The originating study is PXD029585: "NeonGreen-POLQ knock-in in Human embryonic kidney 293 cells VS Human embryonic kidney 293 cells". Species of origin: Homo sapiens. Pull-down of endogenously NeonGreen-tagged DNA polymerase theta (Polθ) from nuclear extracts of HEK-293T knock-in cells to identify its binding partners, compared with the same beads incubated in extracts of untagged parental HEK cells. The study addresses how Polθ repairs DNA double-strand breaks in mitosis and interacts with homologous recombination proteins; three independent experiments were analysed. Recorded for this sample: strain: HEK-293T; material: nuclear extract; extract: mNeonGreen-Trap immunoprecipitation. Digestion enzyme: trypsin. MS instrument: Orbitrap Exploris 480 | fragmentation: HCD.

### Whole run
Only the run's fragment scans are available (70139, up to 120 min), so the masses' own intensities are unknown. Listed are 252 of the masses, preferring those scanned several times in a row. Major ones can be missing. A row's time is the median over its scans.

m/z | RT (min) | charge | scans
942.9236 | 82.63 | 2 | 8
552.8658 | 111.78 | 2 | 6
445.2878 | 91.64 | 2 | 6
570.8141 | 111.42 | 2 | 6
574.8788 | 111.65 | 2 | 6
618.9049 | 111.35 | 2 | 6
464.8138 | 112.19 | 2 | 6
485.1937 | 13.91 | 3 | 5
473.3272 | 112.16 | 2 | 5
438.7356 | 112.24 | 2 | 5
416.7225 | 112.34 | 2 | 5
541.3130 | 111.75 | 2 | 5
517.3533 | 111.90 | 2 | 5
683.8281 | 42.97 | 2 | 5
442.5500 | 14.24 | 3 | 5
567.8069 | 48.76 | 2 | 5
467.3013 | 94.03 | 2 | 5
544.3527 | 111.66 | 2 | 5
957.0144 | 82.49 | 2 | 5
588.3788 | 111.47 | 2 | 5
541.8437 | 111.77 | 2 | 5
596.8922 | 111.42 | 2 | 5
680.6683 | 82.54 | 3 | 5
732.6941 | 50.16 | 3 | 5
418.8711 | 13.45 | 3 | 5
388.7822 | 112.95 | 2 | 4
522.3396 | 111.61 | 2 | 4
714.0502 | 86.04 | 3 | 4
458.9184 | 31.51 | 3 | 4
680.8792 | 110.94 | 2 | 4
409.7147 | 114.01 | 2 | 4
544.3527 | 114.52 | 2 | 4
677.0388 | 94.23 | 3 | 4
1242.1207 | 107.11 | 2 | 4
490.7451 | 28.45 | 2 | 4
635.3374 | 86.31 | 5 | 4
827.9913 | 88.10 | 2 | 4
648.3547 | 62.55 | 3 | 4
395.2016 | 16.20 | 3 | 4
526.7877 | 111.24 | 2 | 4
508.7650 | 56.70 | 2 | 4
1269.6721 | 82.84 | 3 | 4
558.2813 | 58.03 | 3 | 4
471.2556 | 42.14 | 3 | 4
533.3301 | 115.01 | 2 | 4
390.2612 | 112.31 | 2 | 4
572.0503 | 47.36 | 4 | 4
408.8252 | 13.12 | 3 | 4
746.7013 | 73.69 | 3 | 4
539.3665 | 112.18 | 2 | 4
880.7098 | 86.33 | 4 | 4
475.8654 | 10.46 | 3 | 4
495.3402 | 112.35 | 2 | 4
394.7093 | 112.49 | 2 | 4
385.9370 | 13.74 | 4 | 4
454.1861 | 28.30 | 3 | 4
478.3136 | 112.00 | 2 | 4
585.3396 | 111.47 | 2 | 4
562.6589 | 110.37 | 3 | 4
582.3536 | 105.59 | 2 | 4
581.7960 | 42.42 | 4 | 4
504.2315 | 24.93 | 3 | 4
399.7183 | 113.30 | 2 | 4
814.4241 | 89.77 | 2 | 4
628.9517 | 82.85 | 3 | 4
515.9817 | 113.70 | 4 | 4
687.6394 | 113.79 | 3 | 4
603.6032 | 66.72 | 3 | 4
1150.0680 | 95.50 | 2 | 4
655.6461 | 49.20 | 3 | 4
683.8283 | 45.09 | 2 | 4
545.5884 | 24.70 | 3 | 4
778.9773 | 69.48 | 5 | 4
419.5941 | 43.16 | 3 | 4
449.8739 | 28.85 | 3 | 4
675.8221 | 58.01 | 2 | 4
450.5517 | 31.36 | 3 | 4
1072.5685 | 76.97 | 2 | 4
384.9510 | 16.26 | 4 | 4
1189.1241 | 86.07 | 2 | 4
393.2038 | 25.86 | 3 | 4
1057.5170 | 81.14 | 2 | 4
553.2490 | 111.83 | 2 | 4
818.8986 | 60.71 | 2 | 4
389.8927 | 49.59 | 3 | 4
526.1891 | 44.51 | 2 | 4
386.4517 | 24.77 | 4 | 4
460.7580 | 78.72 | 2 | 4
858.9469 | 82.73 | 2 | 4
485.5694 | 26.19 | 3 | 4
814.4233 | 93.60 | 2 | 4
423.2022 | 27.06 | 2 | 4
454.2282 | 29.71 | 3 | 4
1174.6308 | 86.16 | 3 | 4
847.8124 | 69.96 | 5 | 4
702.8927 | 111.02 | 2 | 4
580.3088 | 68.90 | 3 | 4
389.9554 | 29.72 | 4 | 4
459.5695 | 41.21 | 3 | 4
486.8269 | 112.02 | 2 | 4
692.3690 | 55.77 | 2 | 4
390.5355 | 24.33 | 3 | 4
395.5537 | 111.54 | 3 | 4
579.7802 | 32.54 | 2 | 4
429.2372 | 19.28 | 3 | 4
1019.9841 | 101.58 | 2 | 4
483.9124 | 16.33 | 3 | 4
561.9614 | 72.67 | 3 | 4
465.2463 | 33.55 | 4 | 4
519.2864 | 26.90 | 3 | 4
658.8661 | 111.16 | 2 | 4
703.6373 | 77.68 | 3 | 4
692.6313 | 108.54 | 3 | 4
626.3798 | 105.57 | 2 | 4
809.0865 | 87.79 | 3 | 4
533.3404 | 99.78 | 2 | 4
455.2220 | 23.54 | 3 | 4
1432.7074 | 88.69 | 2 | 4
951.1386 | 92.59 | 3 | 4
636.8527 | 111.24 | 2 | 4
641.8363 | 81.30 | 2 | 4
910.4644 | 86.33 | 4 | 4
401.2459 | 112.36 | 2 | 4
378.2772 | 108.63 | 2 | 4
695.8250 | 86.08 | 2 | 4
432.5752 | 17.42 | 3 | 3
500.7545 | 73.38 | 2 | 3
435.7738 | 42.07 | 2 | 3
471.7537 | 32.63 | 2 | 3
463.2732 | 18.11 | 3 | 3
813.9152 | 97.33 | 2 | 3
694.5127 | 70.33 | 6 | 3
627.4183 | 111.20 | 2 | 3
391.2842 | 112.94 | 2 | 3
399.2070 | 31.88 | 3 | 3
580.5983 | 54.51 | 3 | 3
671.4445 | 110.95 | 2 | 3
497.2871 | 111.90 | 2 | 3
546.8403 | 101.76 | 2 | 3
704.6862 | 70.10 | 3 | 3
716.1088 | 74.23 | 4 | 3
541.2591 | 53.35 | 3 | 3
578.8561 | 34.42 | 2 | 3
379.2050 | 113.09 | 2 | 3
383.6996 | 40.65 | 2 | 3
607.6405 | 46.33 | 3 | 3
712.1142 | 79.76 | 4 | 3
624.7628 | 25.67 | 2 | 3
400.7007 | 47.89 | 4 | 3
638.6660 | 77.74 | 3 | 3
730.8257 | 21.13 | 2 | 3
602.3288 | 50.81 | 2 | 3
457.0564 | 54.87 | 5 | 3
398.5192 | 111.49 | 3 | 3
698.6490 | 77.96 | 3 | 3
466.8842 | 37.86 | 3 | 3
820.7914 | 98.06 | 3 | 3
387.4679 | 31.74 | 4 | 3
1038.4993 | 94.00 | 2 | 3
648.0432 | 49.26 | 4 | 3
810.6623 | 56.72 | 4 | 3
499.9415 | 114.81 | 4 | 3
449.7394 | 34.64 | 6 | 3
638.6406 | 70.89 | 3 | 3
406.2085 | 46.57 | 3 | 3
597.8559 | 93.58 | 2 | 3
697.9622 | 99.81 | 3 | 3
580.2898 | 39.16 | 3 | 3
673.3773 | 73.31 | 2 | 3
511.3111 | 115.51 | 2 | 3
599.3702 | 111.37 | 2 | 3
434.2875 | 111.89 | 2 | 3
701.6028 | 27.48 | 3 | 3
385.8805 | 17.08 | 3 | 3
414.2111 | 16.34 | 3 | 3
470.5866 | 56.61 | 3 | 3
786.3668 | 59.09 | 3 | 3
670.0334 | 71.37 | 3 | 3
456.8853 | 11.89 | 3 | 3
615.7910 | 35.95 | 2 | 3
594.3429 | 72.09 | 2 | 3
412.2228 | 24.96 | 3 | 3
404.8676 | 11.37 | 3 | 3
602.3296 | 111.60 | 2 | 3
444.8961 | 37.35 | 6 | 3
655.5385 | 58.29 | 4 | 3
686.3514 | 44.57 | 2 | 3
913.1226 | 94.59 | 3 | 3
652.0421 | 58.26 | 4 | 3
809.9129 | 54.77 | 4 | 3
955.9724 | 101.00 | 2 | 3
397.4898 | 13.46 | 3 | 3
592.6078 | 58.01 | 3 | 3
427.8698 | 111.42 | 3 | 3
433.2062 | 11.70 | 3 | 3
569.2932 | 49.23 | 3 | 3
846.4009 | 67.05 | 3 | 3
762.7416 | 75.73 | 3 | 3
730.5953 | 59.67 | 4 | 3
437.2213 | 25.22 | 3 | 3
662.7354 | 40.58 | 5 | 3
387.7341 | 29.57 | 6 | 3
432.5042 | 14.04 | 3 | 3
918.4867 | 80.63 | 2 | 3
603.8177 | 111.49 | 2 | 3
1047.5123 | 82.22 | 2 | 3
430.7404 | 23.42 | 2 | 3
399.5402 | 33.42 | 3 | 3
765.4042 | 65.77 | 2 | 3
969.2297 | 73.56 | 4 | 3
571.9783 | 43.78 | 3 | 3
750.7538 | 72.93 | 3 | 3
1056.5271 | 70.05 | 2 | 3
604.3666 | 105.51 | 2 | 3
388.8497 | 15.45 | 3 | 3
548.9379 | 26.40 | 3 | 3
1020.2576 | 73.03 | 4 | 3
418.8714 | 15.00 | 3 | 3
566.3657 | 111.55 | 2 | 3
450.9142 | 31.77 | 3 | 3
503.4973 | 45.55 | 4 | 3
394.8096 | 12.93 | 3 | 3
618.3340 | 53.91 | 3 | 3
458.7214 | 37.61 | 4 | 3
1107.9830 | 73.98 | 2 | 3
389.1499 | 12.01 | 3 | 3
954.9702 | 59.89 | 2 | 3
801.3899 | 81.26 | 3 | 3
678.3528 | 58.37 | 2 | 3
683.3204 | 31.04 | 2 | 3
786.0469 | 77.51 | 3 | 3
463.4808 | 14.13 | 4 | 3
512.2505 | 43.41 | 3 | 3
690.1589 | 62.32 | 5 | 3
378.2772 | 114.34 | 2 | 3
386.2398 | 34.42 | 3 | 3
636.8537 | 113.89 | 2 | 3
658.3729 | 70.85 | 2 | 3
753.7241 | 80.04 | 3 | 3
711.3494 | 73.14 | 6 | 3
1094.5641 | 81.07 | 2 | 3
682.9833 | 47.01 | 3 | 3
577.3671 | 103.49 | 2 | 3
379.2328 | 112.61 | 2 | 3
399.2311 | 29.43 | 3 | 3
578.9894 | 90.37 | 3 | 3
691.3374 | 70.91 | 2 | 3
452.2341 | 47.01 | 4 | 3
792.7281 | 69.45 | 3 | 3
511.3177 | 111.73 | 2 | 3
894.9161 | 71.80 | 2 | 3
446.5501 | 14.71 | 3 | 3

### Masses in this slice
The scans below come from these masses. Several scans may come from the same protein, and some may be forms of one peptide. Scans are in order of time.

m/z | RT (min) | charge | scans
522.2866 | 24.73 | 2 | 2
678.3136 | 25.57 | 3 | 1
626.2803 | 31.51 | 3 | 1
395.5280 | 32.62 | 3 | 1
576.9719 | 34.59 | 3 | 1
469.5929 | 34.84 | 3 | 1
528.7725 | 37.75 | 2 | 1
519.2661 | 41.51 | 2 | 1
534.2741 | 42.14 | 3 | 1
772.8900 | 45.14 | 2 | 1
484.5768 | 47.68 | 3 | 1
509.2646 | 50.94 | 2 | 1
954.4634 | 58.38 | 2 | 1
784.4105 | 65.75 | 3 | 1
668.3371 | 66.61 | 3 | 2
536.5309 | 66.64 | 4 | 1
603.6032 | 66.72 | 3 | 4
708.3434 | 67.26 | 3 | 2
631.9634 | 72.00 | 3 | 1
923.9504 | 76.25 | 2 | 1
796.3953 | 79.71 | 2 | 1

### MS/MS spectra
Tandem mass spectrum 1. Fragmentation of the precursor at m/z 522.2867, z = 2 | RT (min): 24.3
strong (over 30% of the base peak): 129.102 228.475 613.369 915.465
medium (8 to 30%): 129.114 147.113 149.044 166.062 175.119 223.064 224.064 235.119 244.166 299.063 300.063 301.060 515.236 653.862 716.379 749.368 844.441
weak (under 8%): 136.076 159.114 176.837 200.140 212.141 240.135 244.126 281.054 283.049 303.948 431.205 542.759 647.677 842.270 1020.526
Rank 1: KAQCPIVER
Confidence: confident, 99%
Also possible: none close
Source protein: Small ribosomal subunit protein uS7 (RPS5, P46782)
Fragment matches: R immonium (129.11) | y1 (175.12) | b2 (200.14) | b4 (431.21) | y5 (613.37) | y6 (716.38) | y7 (844.44) | y8 (915.47)

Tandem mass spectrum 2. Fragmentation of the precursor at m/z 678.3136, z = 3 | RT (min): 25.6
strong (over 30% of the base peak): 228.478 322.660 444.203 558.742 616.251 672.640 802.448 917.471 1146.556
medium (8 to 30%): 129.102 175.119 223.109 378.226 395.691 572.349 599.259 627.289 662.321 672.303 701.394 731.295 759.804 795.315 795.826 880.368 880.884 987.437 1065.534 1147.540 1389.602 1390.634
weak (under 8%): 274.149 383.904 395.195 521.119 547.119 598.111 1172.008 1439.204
Rank 1: RSREDAGDNDDTEGAIGVR
Confidence: confident, 99%
Also possible: none close
Source protein: Probable ATP-dependent RNA helicase DDX47 (DDX47, Q9H0S4)
Fragment matches: y1 (175.12) | b5++ (322.66) | b8++ (444.20) | b10++ (558.74) | y6 (572.35) | b11++ (616.25) | b5-NH3 (627.29) | p-H2O+++ (672.30) | p-NH3+++ (672.64) | y7 (701.39) | b13++ (731.30) | b14++ (759.80) | b15++ (795.32) | y8 (802.45) | b17++ (880.37) | y9 (917.47) | y11 (1146.56) | y14 (1389.60)

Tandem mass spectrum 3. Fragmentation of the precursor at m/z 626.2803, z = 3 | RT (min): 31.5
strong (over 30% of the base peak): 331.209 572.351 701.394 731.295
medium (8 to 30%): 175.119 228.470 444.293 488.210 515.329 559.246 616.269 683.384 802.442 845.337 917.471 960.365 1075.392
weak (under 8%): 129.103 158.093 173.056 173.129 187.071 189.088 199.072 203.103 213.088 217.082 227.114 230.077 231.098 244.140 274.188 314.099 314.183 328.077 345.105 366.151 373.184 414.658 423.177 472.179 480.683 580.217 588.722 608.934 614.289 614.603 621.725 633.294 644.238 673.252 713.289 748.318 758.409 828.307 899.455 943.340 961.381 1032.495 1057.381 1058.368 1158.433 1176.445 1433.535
Relative to scan 2, the neutral mass is about 156.10 Da lighter. Recurring here: that scan's y1, y6, y7, y8 and y9. Moved by the same mass, divided by the ion's charge: that scan's b8++ to 366.15 (b7++ here), b10++ to 480.68 (b9++ here).
Rank 1: SREDAGDNDDTEGAIGVR
Confidence: confident, 99%
Also possible: none close
Source protein: Probable ATP-dependent RNA helicase DDX47 (DDX47, Q9H0S4)
Fragment matches: y1-NH3 (158.09) | int(GD) (173.06) | y1 (175.12) | int(DA) (187.07) | int(DT-CO) (189.09) | int(DT-H2O) (199.07) | int(TE-CO) (203.10) | int(TE-H2O) (213.09) | int(DT) (217.08) | b2-NH3 (227.11) | int(DN) (230.08) | int(TE) (231.10) | b2 (244.14) | y2 (274.19) | y3-NH3 (314.18) | y3 (331.21) | int(DND) (345.11) | b7++ (366.15) | b3 (373.18) | b8-NH3++ (414.66) | b8++ (423.18) | y4 (444.29) | b9++ (480.68) | b4 (488.21) | y5 (515.33) | b5 (559.25) | y6 (572.35) | b11++ (588.72) | b6 (616.27) | b12-H2O++ (644.24) | y7-H2O (683.38) | y7 (701.39) | b7-H2O (713.29) | b7 (731.30) | y8 (802.44) | b8-NH3 (828.31) | b8 (845.34) | y9-H2O (899.46) | y9 (917.47) | b9-NH3 (943.34) | b9 (960.37) | y10 (1032.50) | b10-H2O (1057.38) | b10-NH3 (1058.37) | b10 (1075.39) | b11-H2O (1158.43) | b11 (1176.45) | b14 (1433.54)

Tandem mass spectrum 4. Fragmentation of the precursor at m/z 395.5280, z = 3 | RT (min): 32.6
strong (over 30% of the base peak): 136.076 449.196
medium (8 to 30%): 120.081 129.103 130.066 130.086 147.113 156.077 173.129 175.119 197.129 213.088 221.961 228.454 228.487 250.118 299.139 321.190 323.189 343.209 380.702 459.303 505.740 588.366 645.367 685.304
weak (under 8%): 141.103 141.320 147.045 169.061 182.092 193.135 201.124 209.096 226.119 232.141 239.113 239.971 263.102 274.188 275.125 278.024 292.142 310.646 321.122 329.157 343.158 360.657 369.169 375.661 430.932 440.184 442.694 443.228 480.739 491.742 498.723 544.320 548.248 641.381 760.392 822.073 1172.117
Rank 1: NYFDGEGKVR
Confidence: confident, 99%
Also possible: none close
Source protein: Kinesin-like protein KIF23 (KIF23, Q02241)
Fragment matches: F immonium (120.08) | Y immonium (136.08) | y1 (175.12) | y3-NH3++ (193.14) | a2 (250.12) | y2 (274.19) | y6++ (323.19) | y7++ (380.70) | y4 (459.30) | b9++ (505.74) | y6 (645.37) | y7 (760.39)

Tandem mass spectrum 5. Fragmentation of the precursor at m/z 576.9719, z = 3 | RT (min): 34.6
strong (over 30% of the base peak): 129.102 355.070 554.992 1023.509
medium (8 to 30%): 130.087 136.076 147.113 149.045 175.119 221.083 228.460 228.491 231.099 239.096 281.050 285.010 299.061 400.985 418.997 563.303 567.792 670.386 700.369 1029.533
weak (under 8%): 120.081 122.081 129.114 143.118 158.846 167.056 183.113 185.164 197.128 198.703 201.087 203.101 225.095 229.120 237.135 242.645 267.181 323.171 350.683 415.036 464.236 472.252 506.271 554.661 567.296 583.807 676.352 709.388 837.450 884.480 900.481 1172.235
Rank 1: KTEVEIETVHVSTEK
Confidence: probable, 90%
Also possible: none close
Source protein: Lysine-rich coiled-coil protein 1 (KRCC1, Q9NPI7)
Fragment matches: y1-H2O (129.10) | y1-NH3 (130.09) | y1 (147.11) | y6++ (350.68) | y4 (464.24) | b9-H2O++ (506.27) | y5 (563.30) | b10++ (583.81) | y6 (700.37) | y8 (900.48) | b9 (1029.53)

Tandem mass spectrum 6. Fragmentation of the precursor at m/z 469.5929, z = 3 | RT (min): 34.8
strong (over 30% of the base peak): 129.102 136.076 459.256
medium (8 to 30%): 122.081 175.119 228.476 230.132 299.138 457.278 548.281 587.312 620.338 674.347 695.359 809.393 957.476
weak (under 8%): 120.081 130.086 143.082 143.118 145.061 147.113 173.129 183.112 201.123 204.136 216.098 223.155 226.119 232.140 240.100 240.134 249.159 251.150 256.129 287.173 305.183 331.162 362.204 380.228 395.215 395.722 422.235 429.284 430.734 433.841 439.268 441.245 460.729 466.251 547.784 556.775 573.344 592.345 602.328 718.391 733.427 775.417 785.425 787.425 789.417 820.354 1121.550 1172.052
Rank 1: KAGSLYLSGAPGTGK
Confidence: confident, 99%
Also possible: none close
Source protein: Cell division control protein 6 homolog (CDC6, Q99741)
Fragment matches: b3-H2O++ (120.08) | y1-H2O (129.10) | y1-NH3 (130.09) | Y immonium (136.08) | int(GS) (145.06) | y1 (147.11) | int(SL-CO) (173.13) | b2-NH3 (183.11) | int(SL) (201.12) | y2 (204.14) | int(AGS) (216.10) | int(GAP) (226.12) | y5++ (230.13) | b3-NH3 (240.13) | int(PGT) (256.13) | y3-H2O (287.17) | y3 (305.18) | y4 (362.20) | a5 (429.28) | b9-NH3++ (430.73) | b5-H2O (439.27) | y5-H2O (441.25) | b5 (457.28) | y5 (459.26) | b10-NH3++ (466.25) | y7 (587.31) | a6 (592.35) | b13++ (602.33) | b6 (620.34) | y8 (674.35) | b7 (733.43) | y9 (787.43)

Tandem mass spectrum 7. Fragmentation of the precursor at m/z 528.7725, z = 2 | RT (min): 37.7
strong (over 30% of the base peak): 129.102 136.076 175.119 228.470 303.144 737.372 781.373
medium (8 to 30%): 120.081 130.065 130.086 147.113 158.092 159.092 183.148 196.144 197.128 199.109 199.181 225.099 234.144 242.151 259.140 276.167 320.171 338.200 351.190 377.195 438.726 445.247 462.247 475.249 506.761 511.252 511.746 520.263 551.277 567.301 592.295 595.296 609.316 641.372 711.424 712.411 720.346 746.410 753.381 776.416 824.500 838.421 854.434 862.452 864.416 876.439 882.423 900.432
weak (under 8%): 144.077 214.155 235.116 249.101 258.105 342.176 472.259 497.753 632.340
Rank 1: YRQFWTR
Confidence: confident, 99%
Also possible: none close
Source protein: Large ribosomal subunit protein mL55 (MRPL55, Q7Z7F7)
Fragment matches: F immonium (120.08) | Y immonium (136.08) | y1-NH3 (158.09) | W immonium (159.09) | y1 (175.12) | y2-NH3 (259.14) | y2 (276.17) | b2-NH3 (303.14) | b2 (320.17) | y6-NH3++ (438.73) | y3 (462.25) | p-NH3++ (520.26) | a4 (567.30) | y4-NH3 (592.30) | b4 (595.30) | y4 (609.32) | y5-NH3 (720.35) | y5 (737.37) | a5 (753.38) | b5 (781.37) | a6 (854.43) | b6-H2O (864.42) | y6-NH3 (876.44) | b6 (882.42)

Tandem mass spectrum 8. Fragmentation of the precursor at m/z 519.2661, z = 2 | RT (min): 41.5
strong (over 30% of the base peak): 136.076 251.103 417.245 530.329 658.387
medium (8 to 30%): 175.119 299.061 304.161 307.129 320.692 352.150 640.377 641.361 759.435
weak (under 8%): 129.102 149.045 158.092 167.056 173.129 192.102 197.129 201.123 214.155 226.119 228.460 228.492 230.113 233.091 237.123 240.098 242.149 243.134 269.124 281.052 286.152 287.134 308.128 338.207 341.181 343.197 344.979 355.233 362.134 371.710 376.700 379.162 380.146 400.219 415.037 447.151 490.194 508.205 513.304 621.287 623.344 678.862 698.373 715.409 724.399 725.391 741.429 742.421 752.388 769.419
Rank 1: QTYDLIER
Confidence: confident, 99%
Also possible: none close
Source protein: General transcription factor 3C polypeptide 1 (GTF3C1, Q12789)
Fragment matches: Y immonium (136.08) | y1-NH3 (158.09) | y1 (175.12) | b2 (230.11) | y2-H2O (286.15) | y2-NH3 (287.13) | y2 (304.16) | int(TYD-H2O) (362.13) | int(TYD) (380.15) | y3-NH3 (400.22) | y3 (417.25) | b4-H2O (490.19) | b4 (508.21) | y4-NH3 (513.30) | y4 (530.33) | b5 (621.29)

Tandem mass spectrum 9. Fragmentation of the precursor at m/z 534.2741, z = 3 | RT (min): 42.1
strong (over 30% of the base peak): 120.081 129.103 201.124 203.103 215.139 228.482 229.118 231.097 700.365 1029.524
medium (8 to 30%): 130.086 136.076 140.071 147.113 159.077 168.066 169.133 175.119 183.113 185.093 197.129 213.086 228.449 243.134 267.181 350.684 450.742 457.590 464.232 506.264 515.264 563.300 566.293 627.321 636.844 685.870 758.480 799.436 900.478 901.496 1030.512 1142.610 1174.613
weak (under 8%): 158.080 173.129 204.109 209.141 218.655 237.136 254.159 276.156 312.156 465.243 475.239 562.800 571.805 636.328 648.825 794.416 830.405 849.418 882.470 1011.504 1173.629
Compared with scan 5, this peptide measures about 128.09 Da lighter. Shared peaks include that scan's y1, y4, y5, y6, y6++ and y8.
Rank 1: TEVEIETVHVSTEK
Confidence: confident, 99%
Also possible: none close
Source protein: Lysine-rich coiled-coil protein 1 (KRCC1, Q9NPI7)
Fragment matches: y1-H2O (129.10) | y1-NH3 (130.09) | y1 (147.11) | int(TV-CO) (173.13) | int(TV-H2O) (183.11) | int(TV) (201.12) | a2 (203.10) | a2 isotope (204.11) | int(VH-CO) (209.14) | b2-H2O (213.09) | int(EI-CO) (215.14) | int(EV) (229.12) | b2 (231.10) | int(VH) (237.14) | int(EI) (243.13) | y2 (276.16) | b3-H2O (312.16) | y6++ (350.68) | y8++ (450.74) | y4 (464.23) | y9-H2O++ (506.26) | y9++ (515.26) | y10-H2O++ (562.80) | y5 (563.30) | y10++ (571.81) | y11-H2O++ (627.32) | y11++ (636.33) | y12++ (685.87) | y6 (700.37) | y7 (799.44) | y8-H2O (882.47) | y8 (900.48) | y9-H2O (1011.50) | y9 (1029.52) | y10 (1142.61)

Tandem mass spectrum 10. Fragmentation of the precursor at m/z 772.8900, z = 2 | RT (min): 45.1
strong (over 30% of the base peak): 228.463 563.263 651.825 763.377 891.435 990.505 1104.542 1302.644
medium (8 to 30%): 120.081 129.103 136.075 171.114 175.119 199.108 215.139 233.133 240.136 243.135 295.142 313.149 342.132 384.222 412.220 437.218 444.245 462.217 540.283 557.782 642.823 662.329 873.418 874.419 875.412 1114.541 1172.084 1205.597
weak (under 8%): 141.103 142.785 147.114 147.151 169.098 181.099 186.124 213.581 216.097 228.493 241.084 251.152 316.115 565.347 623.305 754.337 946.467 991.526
Rank 1: LEPTNVQTVTCSPR
Confidence: confident, 99%
Also possible: none close
Source protein: Cell division control protein 6 homolog (CDC6, Q99741)
Fragment matches: int(PT-CO) (171.11) | y1 (175.12) | int(PT-H2O) (181.10) | int(PT) (199.11) | a2 (215.14) | int(TN) (216.10) | b2 (243.14) | int(PTN-H2O) (295.14) | int(PTN) (313.15) | int(PTNV) (412.22) | y8-H2O++ (437.22) | y4 (462.22) | y5 (563.26) | y12-H2O++ (642.82) | y12++ (651.83) | y6 (662.33) | y7 (763.38) | y8-H2O (873.42) | y8-NH3 (874.42) | y8 (891.44) | y9 (990.51) | y10 (1104.54) | y11 (1205.60) | y12 (1302.64)

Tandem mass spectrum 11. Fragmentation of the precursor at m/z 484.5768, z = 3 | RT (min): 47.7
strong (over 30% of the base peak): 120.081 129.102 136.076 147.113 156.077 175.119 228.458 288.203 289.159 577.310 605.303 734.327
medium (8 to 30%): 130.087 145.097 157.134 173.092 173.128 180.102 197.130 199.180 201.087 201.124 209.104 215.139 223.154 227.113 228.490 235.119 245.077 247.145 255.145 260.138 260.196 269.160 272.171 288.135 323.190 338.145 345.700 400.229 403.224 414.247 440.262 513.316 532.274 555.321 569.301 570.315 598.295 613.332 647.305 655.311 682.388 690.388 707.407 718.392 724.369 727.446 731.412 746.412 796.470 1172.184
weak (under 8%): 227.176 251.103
Rank 1: YDRGLLSDEDLR
Confidence: probable, 95%
Also possible: none close
Source protein: DnaJ homolog subfamily C member 30, mitochondrial (DNAJC30, Q96LL9)
Fragment matches: Y immonium (136.08) | y1 (175.12) | a2 (251.10) | y2 (288.20) | y3 (403.22) | y4 (532.27) | a5 (577.31) | b5 (605.30) | y5 (647.31) | b6 (718.39) | y6 (734.33)

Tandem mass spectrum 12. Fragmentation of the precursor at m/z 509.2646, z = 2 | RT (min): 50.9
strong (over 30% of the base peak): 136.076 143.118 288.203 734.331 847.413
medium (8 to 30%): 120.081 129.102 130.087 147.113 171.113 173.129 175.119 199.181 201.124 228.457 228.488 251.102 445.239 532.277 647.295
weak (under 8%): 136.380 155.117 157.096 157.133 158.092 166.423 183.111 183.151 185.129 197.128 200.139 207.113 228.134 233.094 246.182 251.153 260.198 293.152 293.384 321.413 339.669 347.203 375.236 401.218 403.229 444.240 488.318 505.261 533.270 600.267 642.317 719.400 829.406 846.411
Relative to scan 11, the neutral mass is about 434.19 Da lighter. Recurring here: that scan's y1, y2, y3, y4, y5 and y6. Shifted by that mass: that scan's b5 to 171.11 (b2 here).
Rank 1: GLLSDEDLR
Confidence: confident, 99%
Also possible: none close
Source protein: DnaJ homolog subfamily C member 30, mitochondrial (DNAJC30, Q96LL9)
Fragment matches: a2 (143.12) | y1-NH3 (158.09) | b2 (171.11) | int(LS-CO) (173.13) | y1 (175.12) | int(LS-H2O) (183.11) | int(LS) (201.12) | y2 (288.20) | y3 (403.23) | y4 (532.28) | y5 (647.30) | y6 (734.33) | y7-H2O (829.41) | y7 (847.41)

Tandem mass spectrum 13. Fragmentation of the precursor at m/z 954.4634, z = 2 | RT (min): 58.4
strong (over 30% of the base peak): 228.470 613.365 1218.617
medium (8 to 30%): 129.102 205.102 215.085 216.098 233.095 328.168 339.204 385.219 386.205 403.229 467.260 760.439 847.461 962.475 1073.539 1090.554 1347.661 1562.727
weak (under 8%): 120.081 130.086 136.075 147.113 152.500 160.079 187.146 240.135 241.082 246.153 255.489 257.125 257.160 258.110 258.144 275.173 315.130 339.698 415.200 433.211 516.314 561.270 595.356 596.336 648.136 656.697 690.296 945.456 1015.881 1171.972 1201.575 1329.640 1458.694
Rank 1: MTLSQEGAQDSFPLQQK
Confidence: confident, 99%
Also possible: none close
Source protein: Cell division control protein 6 homolog (CDC6, Q99741)
Fragment matches: F immonium (120.08) | y1-H2O (129.10) | y1-NH3 (130.09) | y1 (147.11) | a2 (205.10) | b2-H2O (215.09) | int(SQ) (216.10) | b2 (233.10) | int(QQ) (257.13) | y2-H2O (257.16) | int(QE) (258.11) | y2-NH3 (258.14) | y2 (275.17) | int(QEG) (315.13) | b3-H2O (328.17) | int(PLQ) (339.20) | y3-H2O (385.22) | y3-NH3 (386.21) | y3 (403.23) | b4-H2O (415.20) | b4 (433.21) | int(PLQQ) (467.26) | y4 (516.31) | b5 (561.27) | y5-NH3 (596.34) | y5 (613.37) | y6 (760.44) | y7 (847.46) | p-H2O++ (945.46) | y9-NH3 (1073.54) | y9 (1090.55) | y11-NH3 (1201.58) | y11 (1218.62) | y12-H2O (1329.64) | y12 (1347.66) | y13-NH3 (1458.69) | y14 (1562.73)

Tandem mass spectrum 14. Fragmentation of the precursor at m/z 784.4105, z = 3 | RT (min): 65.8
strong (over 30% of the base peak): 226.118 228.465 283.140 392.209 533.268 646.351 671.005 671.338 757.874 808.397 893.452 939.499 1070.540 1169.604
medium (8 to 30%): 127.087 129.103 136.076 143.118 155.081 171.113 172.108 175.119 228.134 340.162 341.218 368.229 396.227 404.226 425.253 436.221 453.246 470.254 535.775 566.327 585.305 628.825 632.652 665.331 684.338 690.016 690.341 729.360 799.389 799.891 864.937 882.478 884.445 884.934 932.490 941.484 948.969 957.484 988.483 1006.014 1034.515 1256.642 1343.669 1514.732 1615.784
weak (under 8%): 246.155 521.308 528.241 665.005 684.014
Rank 1: LPVPESITGFARLT(ph)VSEWLR
Confidence: possible, 50%
Also possible: LPVPESITGFARLTVS(ph)EWLR (unlikely, 20%)
The doubt is over which residue is modified.
Source protein: CDGSH iron-sulfur domain-containing protein 2 (CISD2, Q8N5K1), if the peptide is right
Fragment matches (first sequence): y1 (175.12) | y4-H2O (585.31) | y11++ (729.36) | y12++ (757.87) | y13-H2O++ (799.39) | y13-NH3++ (799.89) | y13++ (808.40) | y14++ (864.94) | y12 (1514.73) | y13 (1615.78)

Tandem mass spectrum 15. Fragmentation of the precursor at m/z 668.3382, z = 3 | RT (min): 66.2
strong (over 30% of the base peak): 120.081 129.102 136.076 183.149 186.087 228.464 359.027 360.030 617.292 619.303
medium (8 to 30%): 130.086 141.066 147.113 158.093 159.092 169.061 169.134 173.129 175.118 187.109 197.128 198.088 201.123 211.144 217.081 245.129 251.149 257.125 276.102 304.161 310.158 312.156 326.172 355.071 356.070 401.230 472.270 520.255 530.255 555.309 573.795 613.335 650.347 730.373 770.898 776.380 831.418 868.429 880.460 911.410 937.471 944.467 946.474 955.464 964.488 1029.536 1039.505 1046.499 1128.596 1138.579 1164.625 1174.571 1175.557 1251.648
Rank 1: RMLAM(ox)PIDLDTLSPEER
Confidence: confident, 99%
Also possible: none close
Source protein: Large ribosomal subunit protein mL55 (MRPL55, Q7Z7F7)
Fragment matches: y1-NH3 (158.09) | y1 (175.12) | b3++ (201.12) | y2 (304.16) | b5++ (310.16) | int(PID) (326.17) | b3 (401.23) | b4 (472.27) | y4 (530.26) | b5-CH4SO (555.31) | y5 (617.29) | b5 (619.30) | y6 (730.37) | y7 (831.42) | b8 (944.47) | y10 (1174.57)

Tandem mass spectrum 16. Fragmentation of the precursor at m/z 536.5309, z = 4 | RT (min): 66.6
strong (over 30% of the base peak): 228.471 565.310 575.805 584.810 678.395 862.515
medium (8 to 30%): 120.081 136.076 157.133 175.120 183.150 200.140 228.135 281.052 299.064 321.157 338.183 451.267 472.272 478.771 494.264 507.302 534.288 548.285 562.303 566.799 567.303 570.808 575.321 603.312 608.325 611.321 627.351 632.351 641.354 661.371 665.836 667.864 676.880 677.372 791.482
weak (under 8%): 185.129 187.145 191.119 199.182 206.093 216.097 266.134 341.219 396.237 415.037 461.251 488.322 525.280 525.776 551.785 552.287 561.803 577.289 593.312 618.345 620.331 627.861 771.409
Rank 1: RMLAMPIDLDTLSPEERR
Confidence: probable, 90%
Also possible: none close
Source protein: Large ribosomal subunit protein mL55 (MRPL55, Q7Z7F7)
Fragment matches: y1 (175.12) | b4 (472.27) | y8++ (494.26) | y9++ (551.79) | y9++ isotope (552.29) | a5 (575.32) | b5 (603.31) | y10++ (608.33) | y11++ (665.84)

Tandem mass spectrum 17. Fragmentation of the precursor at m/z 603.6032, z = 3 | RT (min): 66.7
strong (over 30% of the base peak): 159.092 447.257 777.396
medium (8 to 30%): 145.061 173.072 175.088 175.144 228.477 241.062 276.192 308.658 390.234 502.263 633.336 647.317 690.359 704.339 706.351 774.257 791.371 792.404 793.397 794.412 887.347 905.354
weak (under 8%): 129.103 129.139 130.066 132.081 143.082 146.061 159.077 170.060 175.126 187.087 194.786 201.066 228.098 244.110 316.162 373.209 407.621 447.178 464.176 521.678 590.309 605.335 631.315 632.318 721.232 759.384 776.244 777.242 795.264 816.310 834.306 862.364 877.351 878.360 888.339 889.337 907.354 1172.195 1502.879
Rank 1: not identified

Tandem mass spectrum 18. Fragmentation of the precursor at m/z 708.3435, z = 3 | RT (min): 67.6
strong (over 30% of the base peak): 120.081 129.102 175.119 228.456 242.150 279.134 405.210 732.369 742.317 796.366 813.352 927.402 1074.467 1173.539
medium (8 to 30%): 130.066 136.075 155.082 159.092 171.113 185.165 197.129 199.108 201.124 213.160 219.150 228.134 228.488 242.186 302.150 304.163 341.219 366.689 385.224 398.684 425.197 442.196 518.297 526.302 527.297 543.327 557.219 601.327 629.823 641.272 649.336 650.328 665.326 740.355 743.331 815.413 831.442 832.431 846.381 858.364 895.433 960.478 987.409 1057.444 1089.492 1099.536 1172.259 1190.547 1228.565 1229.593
Rank 1: KLPGFPTQDDEVMM(ox)LTER
Confidence: likely, 70%
Also possible: KLPGFPTQDDEVM(ox)MLTER (unlikely, 25%)
The doubt is over which residue is modified.
Source protein: Probable ATP-dependent RNA helicase DDX47 (DDX47, Q9H0S4)
Fragment matches (first sequence): F immonium (120.08) | y1 (175.12) | b2 (242.19) | int(PGF) (302.15) | y2 (304.16) | y6-CH4SO++ (366.69) | y6++ (398.68) | y3 (405.21) | y4 (518.30) | b5-NH3 (526.30) | b5 (543.33) | int(PTQDD) (557.22) | y5-CH4SO (601.33) | y5 (665.33) | y6-CH4SO (732.37) | y12++ (742.32) | y6 (796.37) | y7-CH4SO (831.44) | y7 (895.43) | y8-CH4SO (960.48) | b10 (1099.54) | b11 (1228.57)
Looks chimeric with: GAIVFNATSEFCR (2+, m/z 707.84): b3 (242.15) | b4 (341.22) | y3 (425.20) | y5 (641.27) | y7 (813.35) | y8 (927.40) | y9 (1074.47) | y10 (1173.54)

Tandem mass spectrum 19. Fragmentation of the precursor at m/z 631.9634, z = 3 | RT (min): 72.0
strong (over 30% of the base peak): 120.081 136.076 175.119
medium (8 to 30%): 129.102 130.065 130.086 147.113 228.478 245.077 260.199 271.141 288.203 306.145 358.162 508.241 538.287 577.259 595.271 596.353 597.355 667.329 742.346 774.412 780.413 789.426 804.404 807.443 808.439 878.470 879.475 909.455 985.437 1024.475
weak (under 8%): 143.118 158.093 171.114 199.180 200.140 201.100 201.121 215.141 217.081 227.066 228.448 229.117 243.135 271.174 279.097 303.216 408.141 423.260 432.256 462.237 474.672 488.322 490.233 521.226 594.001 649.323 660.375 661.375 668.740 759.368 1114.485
Rank 1: KTYDSFQDELEDYIK
Confidence: confident, 99%
Also possible: none close
Source protein: Lysine-rich coiled-coil protein 1 (KRCC1, Q9NPI7) (or a close relative)
Fragment matches: F immonium (120.08) | y1-H2O (129.10) | y1-NH3 (130.09) | Y immonium (136.08) | y1 (147.11) | int(EL-CO) (215.14) | int(DE-CO) (217.08) | int(DE-H2O) (227.07) | int(EL) (243.14) | int(DE) (245.08) | y2 (260.20) | int(YD) (279.10) | int(DEL) (358.16) | int(EDY) (408.14) | y3 (423.26) | b4-H2O (490.23) | b4 (508.24) | int(LEDY) (521.23) | y4 (538.29) | b5-H2O (577.26) | b5 (595.27) | y5-H2O (649.32) | y5 (667.33) | b6 (742.35) | y6 (780.41) | y7 (909.46) | b8 (985.44) | y8 (1024.48)

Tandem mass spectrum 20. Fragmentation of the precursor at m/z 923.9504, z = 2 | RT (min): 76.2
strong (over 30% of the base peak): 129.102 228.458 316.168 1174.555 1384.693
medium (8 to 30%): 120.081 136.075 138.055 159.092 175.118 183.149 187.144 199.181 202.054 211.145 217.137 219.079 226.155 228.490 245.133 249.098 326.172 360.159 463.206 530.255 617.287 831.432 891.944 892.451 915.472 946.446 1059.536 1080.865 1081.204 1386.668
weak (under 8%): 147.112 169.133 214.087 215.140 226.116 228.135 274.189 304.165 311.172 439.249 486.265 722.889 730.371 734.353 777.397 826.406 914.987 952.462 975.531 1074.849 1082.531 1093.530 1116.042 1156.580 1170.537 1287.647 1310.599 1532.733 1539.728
Compared with scan 15, the neutral mass is about 156.11 Da lighter. The peaks in common include that scan's y1, y2, y4, y5, y6 and y10. Moved by the same mass: scan 15's b4 to 316.17 (b3 here), b5 to 463.21 (b4 here).
Rank 1: MLAM(ox)PIDLDTLSPEER
Confidence: confident, 99%
Also possible: none close
Source protein: Large ribosomal subunit protein mL55 (MRPL55, Q7Z7F7)
Fragment matches: y1 (175.12) | int(PI-CO) (183.15) | int(TL-CO) (187.14) | int(PI) (211.15) | int(TL) (215.14) | a2 (217.14) | int(AM(ox)) (219.08) | b2 (245.13) | y2 (304.17) | b3 (316.17) | int(PID) (326.17) | b4 (463.21) | y4 (530.26) | y5 (617.29) | y6 (730.37) | p-CH4SO++ (891.94) | p-CH4SO++ isotope (892.45) | y8 (946.45) | y9 (1059.54) | y10 (1174.56) | y11 (1287.65) | y12 (1384.69)

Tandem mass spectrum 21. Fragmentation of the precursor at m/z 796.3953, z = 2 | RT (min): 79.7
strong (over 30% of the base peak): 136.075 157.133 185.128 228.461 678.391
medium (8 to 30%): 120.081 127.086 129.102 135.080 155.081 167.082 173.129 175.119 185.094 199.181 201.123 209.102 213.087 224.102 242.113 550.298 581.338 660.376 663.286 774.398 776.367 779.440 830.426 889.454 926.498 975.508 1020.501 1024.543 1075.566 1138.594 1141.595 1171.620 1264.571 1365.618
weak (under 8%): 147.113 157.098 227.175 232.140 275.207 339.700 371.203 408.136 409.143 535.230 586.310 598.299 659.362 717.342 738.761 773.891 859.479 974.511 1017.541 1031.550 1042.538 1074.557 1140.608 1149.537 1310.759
Rank 1: ILTDEMLLQACEGR
Confidence: confident, 99%
Also possible: none close
Source protein: G patch domain-containing protein 4 (GPATCH4, Q5T3I0)
Fragment matches: y1 (175.12) | a2 (199.18) | b2 (227.18) | y2 (232.14) | y5 (535.23) | y6 (663.29) | y7 (776.37) | y8 (889.45) | y9 (1020.50) | y10 (1149.54) | y11 (1264.57) | y12 (1365.62)

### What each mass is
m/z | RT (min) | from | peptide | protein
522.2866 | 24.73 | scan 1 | KAQCPIVER | RPS5
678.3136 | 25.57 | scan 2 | RSREDAGDNDDTEGAIGVR | DDX47
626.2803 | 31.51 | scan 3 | SREDAGDNDDTEGAIGVR | DDX47
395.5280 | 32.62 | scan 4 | NYFDGEGKVR | KIF23
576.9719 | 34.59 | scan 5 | KTEVEIETVHVSTEK | KRCC1
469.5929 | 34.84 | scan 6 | KAGSLYLSGAPGTGK | CDC6
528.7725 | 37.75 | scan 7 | YRQFWTR | MRPL55
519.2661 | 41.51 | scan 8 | QTYDLIER | GTF3C1
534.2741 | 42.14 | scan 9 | TEVEIETVHVSTEK | KRCC1
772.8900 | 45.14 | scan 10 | LEPTNVQTVTCSPR | CDC6
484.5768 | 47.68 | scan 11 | YDRGLLSDEDLR | DNAJC30
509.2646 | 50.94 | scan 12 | GLLSDEDLR | DNAJC30
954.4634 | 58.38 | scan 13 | MTLSQEGAQDSFPLQQK | CDC6
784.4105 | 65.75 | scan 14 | LPVPESITGFARLT(ph)VSEWLR (only a guess) | CISD2, if the peptide is right
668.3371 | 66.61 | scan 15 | RMLAM(ox)PIDLDTLSPEER | MRPL55
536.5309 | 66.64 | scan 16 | RMLAMPIDLDTLSPEERR | MRPL55
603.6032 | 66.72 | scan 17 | no label | -
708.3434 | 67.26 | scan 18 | KLPGFPTQDDEVMM(ox)LTER (site uncertain) | DDX47
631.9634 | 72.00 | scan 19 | KTYDSFQDELEDYIK | KRCC1 (or a close relative)
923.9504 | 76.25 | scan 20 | MLAM(ox)PIDLDTLSPEER | MRPL55
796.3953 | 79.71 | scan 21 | ILTDEMLLQACEGR | GPATCH4

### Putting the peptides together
- Scans 2, 3 and 18: 3 peptides of Probable ATP-dependent RNA helicase DDX47 (DDX47, Q9H0S4). These scans cover residues 385-402 and 423-441 of its 455 residues.
- Scans 5, 9 and 19: 3 peptides of Lysine-rich coiled-coil protein 1 (KRCC1, Q9NPI7). These scans cover residues 6-20 and 199-213 of its 259 residues. 1 of the peptides could also come from a close relative.
- Scans 6, 10 and 13: 3 peptides of Cell division control protein 6 homolog (CDC6, Q99741). These scans cover residues 34-47, 194-208 and 446-462 of its 560 residues.
- Scans 7, 15, 16 and 20: 4 peptides of Large ribosomal subunit protein mL55 (MRPL55, Q7Z7F7). These scans cover residues 73-90 and 119-125 of its 128 residues.
- Scans 11 and 12: 2 peptides of DnaJ homolog subfamily C member 30, mitochondrial (DNAJC30, Q96LL9). These scans cover residues 110-121 of its 226 residues.